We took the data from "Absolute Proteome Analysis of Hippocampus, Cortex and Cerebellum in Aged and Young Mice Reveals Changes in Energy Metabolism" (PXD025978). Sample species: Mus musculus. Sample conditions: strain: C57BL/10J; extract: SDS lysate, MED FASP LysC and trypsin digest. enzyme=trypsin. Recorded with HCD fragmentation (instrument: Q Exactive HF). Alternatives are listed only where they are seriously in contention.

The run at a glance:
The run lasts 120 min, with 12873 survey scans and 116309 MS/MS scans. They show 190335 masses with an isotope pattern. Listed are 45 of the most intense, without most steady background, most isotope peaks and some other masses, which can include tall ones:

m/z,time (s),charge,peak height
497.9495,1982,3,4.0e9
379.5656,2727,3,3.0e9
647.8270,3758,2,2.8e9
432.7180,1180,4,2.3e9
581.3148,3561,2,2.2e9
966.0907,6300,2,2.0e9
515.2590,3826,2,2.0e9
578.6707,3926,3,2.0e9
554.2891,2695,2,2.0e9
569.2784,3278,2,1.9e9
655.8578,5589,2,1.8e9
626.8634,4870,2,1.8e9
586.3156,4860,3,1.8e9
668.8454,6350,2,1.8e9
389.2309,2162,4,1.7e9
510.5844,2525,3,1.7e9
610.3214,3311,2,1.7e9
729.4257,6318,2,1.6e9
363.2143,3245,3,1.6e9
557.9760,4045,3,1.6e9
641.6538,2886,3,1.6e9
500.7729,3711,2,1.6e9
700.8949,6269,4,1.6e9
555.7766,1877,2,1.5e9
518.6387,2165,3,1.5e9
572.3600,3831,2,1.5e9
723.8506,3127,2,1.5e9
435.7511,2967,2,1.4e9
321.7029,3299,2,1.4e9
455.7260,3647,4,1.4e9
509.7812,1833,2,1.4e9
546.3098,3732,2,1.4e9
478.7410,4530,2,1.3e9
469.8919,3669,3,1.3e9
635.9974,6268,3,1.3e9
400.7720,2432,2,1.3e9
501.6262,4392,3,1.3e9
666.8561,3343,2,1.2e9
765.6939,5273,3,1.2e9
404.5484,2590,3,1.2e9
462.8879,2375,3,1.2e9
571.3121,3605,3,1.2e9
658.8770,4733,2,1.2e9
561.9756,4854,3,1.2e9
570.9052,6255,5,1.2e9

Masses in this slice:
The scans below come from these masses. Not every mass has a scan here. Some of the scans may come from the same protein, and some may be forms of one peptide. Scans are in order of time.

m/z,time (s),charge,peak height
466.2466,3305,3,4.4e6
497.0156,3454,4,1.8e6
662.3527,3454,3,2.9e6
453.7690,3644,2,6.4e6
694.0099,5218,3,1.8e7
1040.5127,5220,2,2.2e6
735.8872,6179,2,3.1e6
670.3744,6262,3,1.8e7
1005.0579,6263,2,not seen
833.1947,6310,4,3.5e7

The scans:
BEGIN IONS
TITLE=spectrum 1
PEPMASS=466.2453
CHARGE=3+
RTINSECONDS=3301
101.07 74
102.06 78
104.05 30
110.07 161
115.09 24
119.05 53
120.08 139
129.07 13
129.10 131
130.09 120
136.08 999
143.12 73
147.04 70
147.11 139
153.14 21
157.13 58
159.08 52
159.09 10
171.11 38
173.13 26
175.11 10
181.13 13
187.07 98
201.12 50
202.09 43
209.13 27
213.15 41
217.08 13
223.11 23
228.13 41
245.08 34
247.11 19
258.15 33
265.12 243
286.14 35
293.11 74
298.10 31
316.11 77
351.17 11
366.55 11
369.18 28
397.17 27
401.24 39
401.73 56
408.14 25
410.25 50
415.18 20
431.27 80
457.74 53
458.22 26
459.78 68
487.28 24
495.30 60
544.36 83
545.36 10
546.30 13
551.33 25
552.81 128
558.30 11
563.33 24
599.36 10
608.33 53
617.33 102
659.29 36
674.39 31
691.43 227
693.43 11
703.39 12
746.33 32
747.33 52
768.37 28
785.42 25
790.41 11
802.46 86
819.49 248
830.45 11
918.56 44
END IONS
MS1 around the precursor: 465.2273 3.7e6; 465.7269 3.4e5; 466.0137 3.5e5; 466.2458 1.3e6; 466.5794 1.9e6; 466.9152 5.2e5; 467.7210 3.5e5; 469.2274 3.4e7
Peak identities: y1 +K = 147.11, y3 +RQ = 431.27, y4 +I = 544.36, y5 +F = 691.43, y6 +Q = 819.49, y6(2+) = 410.25, y7 +V = 918.56, y7(2+) = 459.78, y8(2+) +A = 495.30, y9(2+) +D = 552.81, y10(2+) +E = 617.33, b2 +YE = 293.11, b3 +D = 408.14, y1-H2O = 129.10, y1-NH3 = 130.09, y2-NH3 = 258.15, y6-NH3 = 802.46, y6-NH3(2+) = 401.73, y10-H2O(2+) = 608.33, a2 = 265.12, internal-AV-CO = 143.12, internal-DA-CO = 159.08, internal-AV = 171.11, internal-DA = 187.07, internal-ED-CO = 217.08, internal-VQ = 228.13, internal-ED = 245.08, internal-DAV = 286.14, internal-EDA-H2O = 298.10, internal-EDA = 316.11, internal-EDAV = 415.18, imm Q = 101.07, imm E = 102.06, imm F = 120.08, imm Y = 136.08
Rank 1: YEDAVQFIRQK
Estimated confidence: 0.99
Other contenders: none

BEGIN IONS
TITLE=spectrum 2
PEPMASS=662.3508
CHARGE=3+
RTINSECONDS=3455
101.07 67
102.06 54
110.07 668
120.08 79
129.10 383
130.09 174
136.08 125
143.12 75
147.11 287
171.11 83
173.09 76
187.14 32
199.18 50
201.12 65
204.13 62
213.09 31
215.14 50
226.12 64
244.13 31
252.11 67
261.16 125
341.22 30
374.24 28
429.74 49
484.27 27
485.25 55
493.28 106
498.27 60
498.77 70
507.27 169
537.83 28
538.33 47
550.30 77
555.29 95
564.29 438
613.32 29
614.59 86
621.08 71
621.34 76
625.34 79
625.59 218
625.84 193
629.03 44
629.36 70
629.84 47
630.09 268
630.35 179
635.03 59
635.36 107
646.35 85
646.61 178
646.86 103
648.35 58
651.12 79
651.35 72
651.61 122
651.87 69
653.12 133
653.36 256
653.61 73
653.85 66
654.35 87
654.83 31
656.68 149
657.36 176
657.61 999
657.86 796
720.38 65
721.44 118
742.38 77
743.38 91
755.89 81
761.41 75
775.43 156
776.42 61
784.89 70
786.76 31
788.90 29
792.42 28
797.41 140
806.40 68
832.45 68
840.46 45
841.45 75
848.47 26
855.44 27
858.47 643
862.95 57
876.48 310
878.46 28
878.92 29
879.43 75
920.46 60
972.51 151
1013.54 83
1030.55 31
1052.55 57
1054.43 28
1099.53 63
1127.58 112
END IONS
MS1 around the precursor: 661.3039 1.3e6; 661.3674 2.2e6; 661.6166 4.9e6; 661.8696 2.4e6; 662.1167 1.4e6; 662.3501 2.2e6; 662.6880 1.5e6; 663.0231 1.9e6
Peak identities: y1 +K = 147.11, y2 +N = 261.16, y3 +L = 374.24, y7 = 761.41, y8 +P = 858.47, y8(2+) = 429.74, y9 +N = 972.51, y10(2+) +H = 555.29, y14(2+) = 792.42, b6 = 775.43, b7 +T = 876.48, b8 +H = 1013.54, b8(2+) = 507.27, b9 +N = 1127.58, b9(2+) = 564.29, b12(2+) +PTN = 720.38, b13(2+) +A = 755.89, b14(2+) +T = 806.40, b15(2+) +L = 862.95, y1-H2O = 129.10, y1-NH3 = 130.09, y2-NH3 = 244.13, y8-H2O = 840.46, y8-NH3 = 841.45, y12-H2O(2+) = 653.36, y12-NH3(2+) = 653.85, b8-H2O(2+) = 498.27, b11-H2O(2+) = 654.35, b11-NH3(2+) = 654.83, b14-H2O(2+) = 797.41, p-NH3(3+) = 656.68, internal-AT = 173.09, internal-IT-CO = 187.14, internal-IT = 215.14, internal-HN = 252.11, imm H = 110.07, imm F = 120.08, b8-H2O(2+) 13C = 498.77
Rank 1: NMRFLITHNPTNATLNK
Estimated confidence: 0.99
Other contenders: none

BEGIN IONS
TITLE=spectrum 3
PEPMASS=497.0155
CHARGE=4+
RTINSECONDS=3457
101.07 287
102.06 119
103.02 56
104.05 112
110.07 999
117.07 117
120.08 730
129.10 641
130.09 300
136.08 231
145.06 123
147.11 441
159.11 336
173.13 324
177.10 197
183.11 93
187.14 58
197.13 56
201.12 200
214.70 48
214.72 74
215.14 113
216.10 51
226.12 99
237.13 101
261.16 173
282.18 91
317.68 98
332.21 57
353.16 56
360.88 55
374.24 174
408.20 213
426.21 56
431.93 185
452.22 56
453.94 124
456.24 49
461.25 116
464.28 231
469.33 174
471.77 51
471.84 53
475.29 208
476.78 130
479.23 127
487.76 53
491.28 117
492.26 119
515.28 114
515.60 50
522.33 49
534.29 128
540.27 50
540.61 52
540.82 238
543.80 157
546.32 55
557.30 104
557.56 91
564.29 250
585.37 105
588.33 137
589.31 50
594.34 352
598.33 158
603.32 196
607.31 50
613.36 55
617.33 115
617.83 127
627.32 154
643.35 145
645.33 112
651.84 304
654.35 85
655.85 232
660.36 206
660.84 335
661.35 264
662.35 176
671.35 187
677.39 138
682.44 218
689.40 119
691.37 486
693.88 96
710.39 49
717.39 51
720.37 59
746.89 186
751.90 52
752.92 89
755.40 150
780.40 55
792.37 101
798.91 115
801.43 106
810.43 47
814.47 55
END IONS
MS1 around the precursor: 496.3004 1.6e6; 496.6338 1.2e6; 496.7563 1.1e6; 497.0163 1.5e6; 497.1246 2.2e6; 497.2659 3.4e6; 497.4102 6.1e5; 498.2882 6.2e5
Same neutral mass as scan 2, in a different charge state and at about the same time. Recurring here: that scan's b9(2+), b12(2+), y1, y2 and y3.
Peak identities: y1 +K = 147.11, y2 +N = 261.16, y3 +L = 374.24, y4 +T = 475.29, y5 +A = 546.32, y6 +N = 660.36, b5 = 662.35, b9(2+) = 564.29, b12(2+) +PTN = 720.37, y1-H2O = 129.10, y1-NH3 = 130.09, y6-NH3 = 643.35, y13-NH3(2+) = 710.39, b11-H2O(2+) = 654.35, b13-H2O(2+) = 746.89, internal-THN = 353.16, imm M = 104.05, imm H = 110.07, imm F = 120.08
Rank 1: NMRFLITHNPTNATLNK
Estimated confidence: 0.99
Other contenders: none

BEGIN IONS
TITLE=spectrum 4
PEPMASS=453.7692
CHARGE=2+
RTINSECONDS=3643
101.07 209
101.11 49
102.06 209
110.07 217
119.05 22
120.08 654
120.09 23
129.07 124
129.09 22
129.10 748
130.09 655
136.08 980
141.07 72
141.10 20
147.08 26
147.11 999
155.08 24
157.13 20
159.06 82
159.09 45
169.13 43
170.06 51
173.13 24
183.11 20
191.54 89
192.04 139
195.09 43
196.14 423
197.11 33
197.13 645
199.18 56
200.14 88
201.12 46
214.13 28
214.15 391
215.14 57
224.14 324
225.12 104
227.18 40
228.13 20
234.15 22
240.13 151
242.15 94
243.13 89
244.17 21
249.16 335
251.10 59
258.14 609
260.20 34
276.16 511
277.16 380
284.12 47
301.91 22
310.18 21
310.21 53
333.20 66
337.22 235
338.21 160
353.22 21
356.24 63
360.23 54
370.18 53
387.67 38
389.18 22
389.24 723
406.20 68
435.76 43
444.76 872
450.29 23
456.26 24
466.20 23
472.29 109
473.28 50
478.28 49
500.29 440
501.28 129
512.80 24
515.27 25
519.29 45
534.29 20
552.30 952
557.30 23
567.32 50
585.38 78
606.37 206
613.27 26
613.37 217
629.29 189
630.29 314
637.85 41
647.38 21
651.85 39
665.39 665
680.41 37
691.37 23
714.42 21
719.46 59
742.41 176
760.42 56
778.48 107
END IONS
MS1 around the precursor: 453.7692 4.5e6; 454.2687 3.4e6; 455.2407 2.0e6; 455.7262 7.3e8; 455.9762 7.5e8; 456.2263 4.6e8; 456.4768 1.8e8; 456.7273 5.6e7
Peak identities: y1 +K = 147.11, y2 +E = 276.16, y3 +L = 389.24, y4 +Y = 552.30, y5 +L = 665.39, y5(2+) = 333.20, b2 +QL = 242.15, b6 = 760.42, y1-H2O = 129.10, y1-NH3 = 130.09, y2-H2O = 258.14, y4-H2O = 534.29, y5-H2O = 647.38, b2-H2O = 224.14, b2-NH3 = 225.12, b3-H2O = 337.22, b3-NH3 = 338.21, b4-H2O = 500.29, b5-H2O = 613.37, b6-H2O = 742.41, a1 = 101.07, a2 = 214.15, p-H2O(2+) = 444.76, internal-LL-CO = 199.18, internal-LE-CO = 215.14, internal-LL = 227.18, internal-LE = 243.13, internal-LY-CO = 249.16, internal-LY = 277.16, internal-YLE = 406.20, imm K = 101.11, imm E = 102.06, imm Y = 136.08
Rank 1: QLLYLEK
Estimated confidence: 0.99
Other contenders: none

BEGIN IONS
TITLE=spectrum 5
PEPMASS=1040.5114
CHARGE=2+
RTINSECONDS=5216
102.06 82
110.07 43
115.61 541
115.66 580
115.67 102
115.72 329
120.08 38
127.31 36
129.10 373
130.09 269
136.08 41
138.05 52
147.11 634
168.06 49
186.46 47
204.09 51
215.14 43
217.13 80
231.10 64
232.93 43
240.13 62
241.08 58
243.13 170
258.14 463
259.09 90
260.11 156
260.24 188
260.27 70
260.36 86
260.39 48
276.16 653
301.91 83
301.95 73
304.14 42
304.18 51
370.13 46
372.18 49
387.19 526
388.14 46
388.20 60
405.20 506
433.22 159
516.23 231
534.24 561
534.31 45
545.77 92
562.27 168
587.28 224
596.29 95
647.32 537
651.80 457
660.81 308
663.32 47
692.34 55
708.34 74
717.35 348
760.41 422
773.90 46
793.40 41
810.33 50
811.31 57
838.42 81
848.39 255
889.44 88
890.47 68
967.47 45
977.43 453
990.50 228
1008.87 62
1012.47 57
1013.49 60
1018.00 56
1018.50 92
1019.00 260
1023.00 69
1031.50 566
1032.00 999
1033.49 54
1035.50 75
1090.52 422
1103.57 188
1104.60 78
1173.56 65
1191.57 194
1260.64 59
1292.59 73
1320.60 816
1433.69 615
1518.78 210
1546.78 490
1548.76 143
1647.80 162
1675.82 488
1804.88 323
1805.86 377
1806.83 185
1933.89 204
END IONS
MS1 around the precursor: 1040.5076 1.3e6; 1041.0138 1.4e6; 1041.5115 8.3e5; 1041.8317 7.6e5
Peak identities: y1 +K = 147.11, y2 +E = 276.16, y3 +E = 405.20, y4 +E = 534.24, y5 +L = 647.32, y6 +L = 760.41, y7 +E = 889.44, y8 +T = 990.50, y9 +L = 1103.57, y13 = 1518.78, y14 +E = 1647.80, b2 +RF = 304.18, b3 +E = 433.22, b4 +E = 562.27, b5 +T = 663.32, b7 +GQ = 848.39, b8 +E = 977.43, b9 +L = 1090.52, b9(2+) = 545.77, b10 +T = 1191.57, b10(2+) = 596.29, b11 +E = 1320.60, b11(2+) = 660.81, b12 +L = 1433.69, b12(2+) = 717.35, b13 +L = 1546.78, b13(2+) = 773.90, b14 +E = 1675.82, b14(2+) = 838.42, b15 +E = 1804.88, b16 +E = 1933.89, b16(2+) = 967.47, y1-H2O = 129.10, y1-NH3 = 130.09, y2-H2O = 258.14, y3-H2O = 387.19, y4-H2O = 516.23, b10-H2O = 1173.56, b10-H2O(2+) = 587.28, b11-H2O(2+) = 651.80, b12-H2O(2+) = 708.34, p-H2O(2+) = 1031.50, p-NH3(2+) = 1032.00, internal-LT = 215.14, internal-ET = 231.10, internal-EE-H2O = 241.08, internal-EL = 243.13, internal-EE = 259.09, internal-EEE-H2O = 370.13, internal-LEE = 372.18, internal-EEE = 388.14, imm E = 102.06, imm F = 120.08
Rank 1: RFEETGQELTELLEEEK
Estimated confidence: 0.99
Other contenders: none

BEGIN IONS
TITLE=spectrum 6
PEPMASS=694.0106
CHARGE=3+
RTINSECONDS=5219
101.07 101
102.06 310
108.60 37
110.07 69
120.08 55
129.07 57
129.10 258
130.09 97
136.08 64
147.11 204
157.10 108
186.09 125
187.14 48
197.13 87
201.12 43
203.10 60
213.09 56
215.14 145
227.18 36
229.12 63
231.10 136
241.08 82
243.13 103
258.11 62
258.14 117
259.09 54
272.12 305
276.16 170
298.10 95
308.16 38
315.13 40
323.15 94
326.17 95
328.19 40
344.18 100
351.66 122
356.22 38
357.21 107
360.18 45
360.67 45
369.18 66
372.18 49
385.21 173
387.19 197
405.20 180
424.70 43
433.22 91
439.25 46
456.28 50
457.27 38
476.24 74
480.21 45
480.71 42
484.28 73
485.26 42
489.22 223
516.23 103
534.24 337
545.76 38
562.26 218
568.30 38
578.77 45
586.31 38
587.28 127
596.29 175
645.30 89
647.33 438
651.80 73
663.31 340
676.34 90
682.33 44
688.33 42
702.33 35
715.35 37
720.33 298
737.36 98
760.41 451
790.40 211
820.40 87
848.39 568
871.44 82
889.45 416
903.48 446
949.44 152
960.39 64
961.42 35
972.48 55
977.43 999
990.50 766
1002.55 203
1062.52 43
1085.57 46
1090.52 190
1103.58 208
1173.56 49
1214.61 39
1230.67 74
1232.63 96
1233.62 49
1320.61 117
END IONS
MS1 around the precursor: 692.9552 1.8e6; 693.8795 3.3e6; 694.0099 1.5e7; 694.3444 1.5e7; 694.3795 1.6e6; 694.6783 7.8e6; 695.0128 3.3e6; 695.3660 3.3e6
The same neutral mass as scan 5, at another charge and at about the same time. Shared peaks include scan 5's y2, y3, y4, y5, y6, y7, y8 and y9.
Peak identities: y1 +K = 147.11, y2 +E = 276.16, y3 +E = 405.20, y3(2+) = 203.10, y4 +E = 534.24, y5 +L = 647.33, y6 +L = 760.41, y7 +E = 889.45, y8 +T = 990.50, y9 +L = 1103.58, y10 +E = 1232.63, b3 +RFE = 433.22, b4 +E = 562.26, b5 +T = 663.31, b6 +G = 720.33, b6(2+) = 360.67, b7 +Q = 848.39, b7(2+) = 424.70, b8 +E = 977.43, b8(2+) = 489.22, b9 +L = 1090.52, b9(2+) = 545.76, b10(2+) +T = 596.29, b11 +E = 1320.61, y1-H2O = 129.10, y1-NH3 = 130.09, y2-H2O = 258.14, y3-H2O = 387.19, y4-H2O = 516.23, y7-H2O = 871.44, y8-H2O = 972.48, y9-H2O = 1085.57, b5-H2O = 645.30, b5-H2O(2+) = 323.15, b6-H2O = 702.33, b6-H2O(2+) = 351.66, b8-H2O(2+) = 480.21, b8-NH3(2+) = 480.71, b10-H2O = 1173.56, b10-H2O(2+) = 587.28, b11-H2O(2+) = 651.80, a7 = 820.40, a8 = 949.44, a9 = 1062.52, p-NH3(3+) = 688.33, internal-GQ = 186.09, internal-LT-CO = 187.14, internal-LT-H2O = 197.13, internal-ET-H2O = 213.09, internal-LT = 215.14, internal-LL = 227.18, internal-ET = 231.10, internal-EE-H2O = 241.08, internal-EL = 243.13, internal-QE = 258.11, internal-EE = 259.09, internal-GQE = 315.13, internal-ELT-H2O = 326.17, internal-ELT = 344.18, internal-ELL = 356.22, internal-LEE = 372.18, internal-LTEL = 457.27, internal-ELLE = 485.26, imm Q = 101.07, imm E = 102.06, imm F = 120.08
Rank 1: RFEETGQELTELLEEEK
Estimated confidence: 0.99
Other contenders: none
Likely interfering peptide: GVDLVLNSLAEEK (2+, m/z 693.88): b2 = 157.10, b3 = 272.12, b4 = 385.21, y4 = 476.24, b5 = 484.28, y7 = 790.40, y8 = 903.48, y9 = 1002.55, y11 = 1230.67

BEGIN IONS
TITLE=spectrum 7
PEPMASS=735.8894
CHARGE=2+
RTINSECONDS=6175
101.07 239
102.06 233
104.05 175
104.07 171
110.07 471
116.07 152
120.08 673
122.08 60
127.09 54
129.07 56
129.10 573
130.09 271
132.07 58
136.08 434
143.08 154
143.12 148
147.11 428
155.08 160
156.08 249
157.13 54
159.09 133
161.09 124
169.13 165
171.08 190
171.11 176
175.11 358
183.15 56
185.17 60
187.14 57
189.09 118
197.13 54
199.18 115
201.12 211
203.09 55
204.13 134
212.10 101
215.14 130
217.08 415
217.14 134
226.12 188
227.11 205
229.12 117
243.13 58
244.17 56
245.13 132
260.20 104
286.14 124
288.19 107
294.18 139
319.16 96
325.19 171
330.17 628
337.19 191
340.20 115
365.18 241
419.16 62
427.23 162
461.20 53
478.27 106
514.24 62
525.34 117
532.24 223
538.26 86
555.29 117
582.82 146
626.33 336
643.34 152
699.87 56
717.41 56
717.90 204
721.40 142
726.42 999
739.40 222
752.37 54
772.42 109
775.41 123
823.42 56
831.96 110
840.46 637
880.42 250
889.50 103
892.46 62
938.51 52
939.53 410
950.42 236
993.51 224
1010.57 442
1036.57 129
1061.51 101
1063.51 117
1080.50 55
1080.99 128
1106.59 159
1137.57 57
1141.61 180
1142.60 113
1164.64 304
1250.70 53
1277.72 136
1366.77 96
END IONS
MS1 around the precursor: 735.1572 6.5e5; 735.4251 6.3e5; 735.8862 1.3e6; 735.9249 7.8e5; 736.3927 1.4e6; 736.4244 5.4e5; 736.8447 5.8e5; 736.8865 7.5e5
Peak identities: nothing assigned
Rank 1: unidentified

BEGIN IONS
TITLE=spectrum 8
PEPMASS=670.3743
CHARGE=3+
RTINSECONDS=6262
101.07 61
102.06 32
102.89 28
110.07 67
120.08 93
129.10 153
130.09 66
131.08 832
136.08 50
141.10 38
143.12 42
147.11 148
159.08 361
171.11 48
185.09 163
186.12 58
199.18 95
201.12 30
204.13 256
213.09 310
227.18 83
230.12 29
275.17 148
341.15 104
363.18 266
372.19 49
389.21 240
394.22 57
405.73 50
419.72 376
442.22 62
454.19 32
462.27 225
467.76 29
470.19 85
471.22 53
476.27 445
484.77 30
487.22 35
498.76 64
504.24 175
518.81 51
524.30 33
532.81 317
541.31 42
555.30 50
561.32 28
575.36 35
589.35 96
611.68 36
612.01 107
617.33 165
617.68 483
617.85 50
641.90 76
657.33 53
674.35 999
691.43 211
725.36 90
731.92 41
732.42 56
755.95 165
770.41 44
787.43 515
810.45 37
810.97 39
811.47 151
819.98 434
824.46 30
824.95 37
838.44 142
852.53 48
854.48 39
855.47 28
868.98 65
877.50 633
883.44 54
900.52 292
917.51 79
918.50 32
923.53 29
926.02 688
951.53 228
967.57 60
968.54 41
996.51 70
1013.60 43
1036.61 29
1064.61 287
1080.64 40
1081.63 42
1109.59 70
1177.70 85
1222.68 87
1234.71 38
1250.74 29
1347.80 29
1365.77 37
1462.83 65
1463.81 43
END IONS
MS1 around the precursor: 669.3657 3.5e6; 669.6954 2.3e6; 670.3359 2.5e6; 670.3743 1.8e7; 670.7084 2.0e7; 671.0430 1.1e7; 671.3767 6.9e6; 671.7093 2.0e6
Peak identities: y1 +K = 147.11, y2 +G = 204.13, y3 +A = 275.17, y4 +N = 389.21, y5 +D = 504.24, y6 +L = 617.33, y7 +G = 674.35, y8 +L = 787.43, y8(2+) = 394.22, y9 +L = 900.52, y10 +L = 1013.60, y12(2+) +RI = 641.90, y13(2+) +V = 691.43, y14(2+) +E = 755.95, y15(2+) +Q = 819.98, y16(2+) +D = 877.50, y17(2+) +P = 926.02, y17(3+) = 617.68, b2 +SA = 159.08, b8(2+) = 442.22, b9 +I = 996.51, b9(2+) = 498.76, b10 +L = 1109.59, b10(2+) = 555.30, b11 +L = 1222.68, y1-H2O = 129.10, y1-NH3 = 130.09, y2-H2O = 186.12, y4-NH3 = 372.19, y5-NH3 = 487.22, y7-NH3 = 657.33, y8-NH3 = 770.41, y15-H2O(2+) = 810.97, y15-NH3(2+) = 811.47, y16-NH3(2+) = 868.98, y17-NH3(2+) = 917.51, a2 = 131.08, internal-LG-CO = 143.12, internal-LG = 171.11, internal-PD-CO = 185.09, internal-IL-CO = 199.18, internal-PD = 213.09, internal-IL = 227.18, internal-PDQ = 341.15, internal-PDQE = 470.19, internal-PDQEVR = 725.36, imm Q = 101.07, imm E = 102.06
Rank 1: SAPDQEVRILLLGLDNAGK
Estimated confidence: 0.99
Other contenders: none

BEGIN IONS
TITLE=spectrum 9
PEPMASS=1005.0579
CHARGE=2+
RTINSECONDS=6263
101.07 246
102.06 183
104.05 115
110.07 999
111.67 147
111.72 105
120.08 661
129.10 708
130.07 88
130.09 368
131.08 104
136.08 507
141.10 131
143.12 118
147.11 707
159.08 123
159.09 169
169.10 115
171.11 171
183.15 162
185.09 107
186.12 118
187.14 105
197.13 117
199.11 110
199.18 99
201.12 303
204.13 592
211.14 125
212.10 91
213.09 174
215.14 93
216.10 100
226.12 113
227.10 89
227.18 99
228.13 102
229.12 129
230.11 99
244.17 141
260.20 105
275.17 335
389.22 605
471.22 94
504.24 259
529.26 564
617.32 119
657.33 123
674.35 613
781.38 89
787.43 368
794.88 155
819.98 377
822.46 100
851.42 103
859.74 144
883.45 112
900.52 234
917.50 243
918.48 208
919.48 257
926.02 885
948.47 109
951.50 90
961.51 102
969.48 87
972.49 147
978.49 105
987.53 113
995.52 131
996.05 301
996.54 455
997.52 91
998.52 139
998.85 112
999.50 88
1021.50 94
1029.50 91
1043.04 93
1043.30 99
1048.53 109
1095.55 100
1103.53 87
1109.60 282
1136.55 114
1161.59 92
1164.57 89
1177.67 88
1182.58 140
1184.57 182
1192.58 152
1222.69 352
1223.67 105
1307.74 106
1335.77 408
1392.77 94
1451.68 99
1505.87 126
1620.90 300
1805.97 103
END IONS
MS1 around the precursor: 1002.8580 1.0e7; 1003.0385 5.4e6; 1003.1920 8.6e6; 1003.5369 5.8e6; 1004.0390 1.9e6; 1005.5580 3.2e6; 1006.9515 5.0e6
The same neutral mass as scan 8, at another charge and at about the same time. Recurring here: that scan's y4, y5, y6, y7, y8, y9, y15(2+) and y17(2+).
Peak identities: y1 +K = 147.11, y2 +G = 204.13, y3 +A = 275.17, y4 +N = 389.22, y5 +D = 504.24, y6 +L = 617.32, y7 +G = 674.35, y8 +L = 787.43, y9 +L = 900.52, y15(2+) = 819.98, y17(2+) +PD = 926.02, b2 +SA = 159.08, b10 = 1109.60, b11 +L = 1222.69, b12 +L = 1335.77, b13 +G = 1392.77, b14 +L = 1505.87, b15 +D = 1620.90, b17 +NA = 1805.97, y1-H2O = 129.10, y1-NH3 = 130.09, y2-H2O = 186.12, y17-NH3(2+) = 917.50, b9-H2O = 978.49, a2 = 131.08, a3 = 228.13, p-H2O(2+) = 996.05, p-NH3(2+) = 996.54, internal-AP-CO = 141.10, internal-LG-CO = 143.12, internal-AP = 169.10, internal-LG = 171.11, internal-PD-CO = 185.09, internal-IL-CO = 199.18, internal-EV-CO = 201.12, internal-PD = 213.09, internal-IL = 227.18, internal-EV = 229.12, imm Q = 101.07, imm E = 102.06
Rank 1: SAPDQEVRILLLGLDNAGK
Estimated confidence: 0.99
Other contenders: none

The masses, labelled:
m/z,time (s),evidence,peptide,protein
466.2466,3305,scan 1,YEDAVQFIRQK,Ptp4a1 (or a close relative)
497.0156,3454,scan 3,NMRFLITHNPTNATLNK,Ptp4a1 (or a close relative)
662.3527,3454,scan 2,NMRFLITHNPTNATLNK,Ptp4a1 (or a close relative)
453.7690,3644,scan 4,QLLYLEK,Ptp4a1 (or a close relative)
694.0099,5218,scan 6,RFEETGQELTELLEEEK,Arl3
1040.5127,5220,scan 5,RFEETGQELTELLEEEK,Arl3
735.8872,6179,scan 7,unknown,-
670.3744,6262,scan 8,SAPDQEVRILLLGLDNAGK,Arl3
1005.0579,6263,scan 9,SAPDQEVRILLLGLDNAGK,Arl3
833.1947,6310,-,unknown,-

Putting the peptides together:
- Scans 1, 2, 3 and 4: 3 peptides of Protein tyrosine phosphatase type IVA 1 (Ptp4a1, Q63739). These scans cover residues 16-32, 126-136 and 145-151 of its 173 residues. Each could also come from a close relative.
- Scans 5, 6, 8 and 9: 2 peptides of ADP-ribosylation factor-like protein 3 (Arl3, Q9WUL7). These scans cover residues 12-30 and 99-115 of its 182 residues.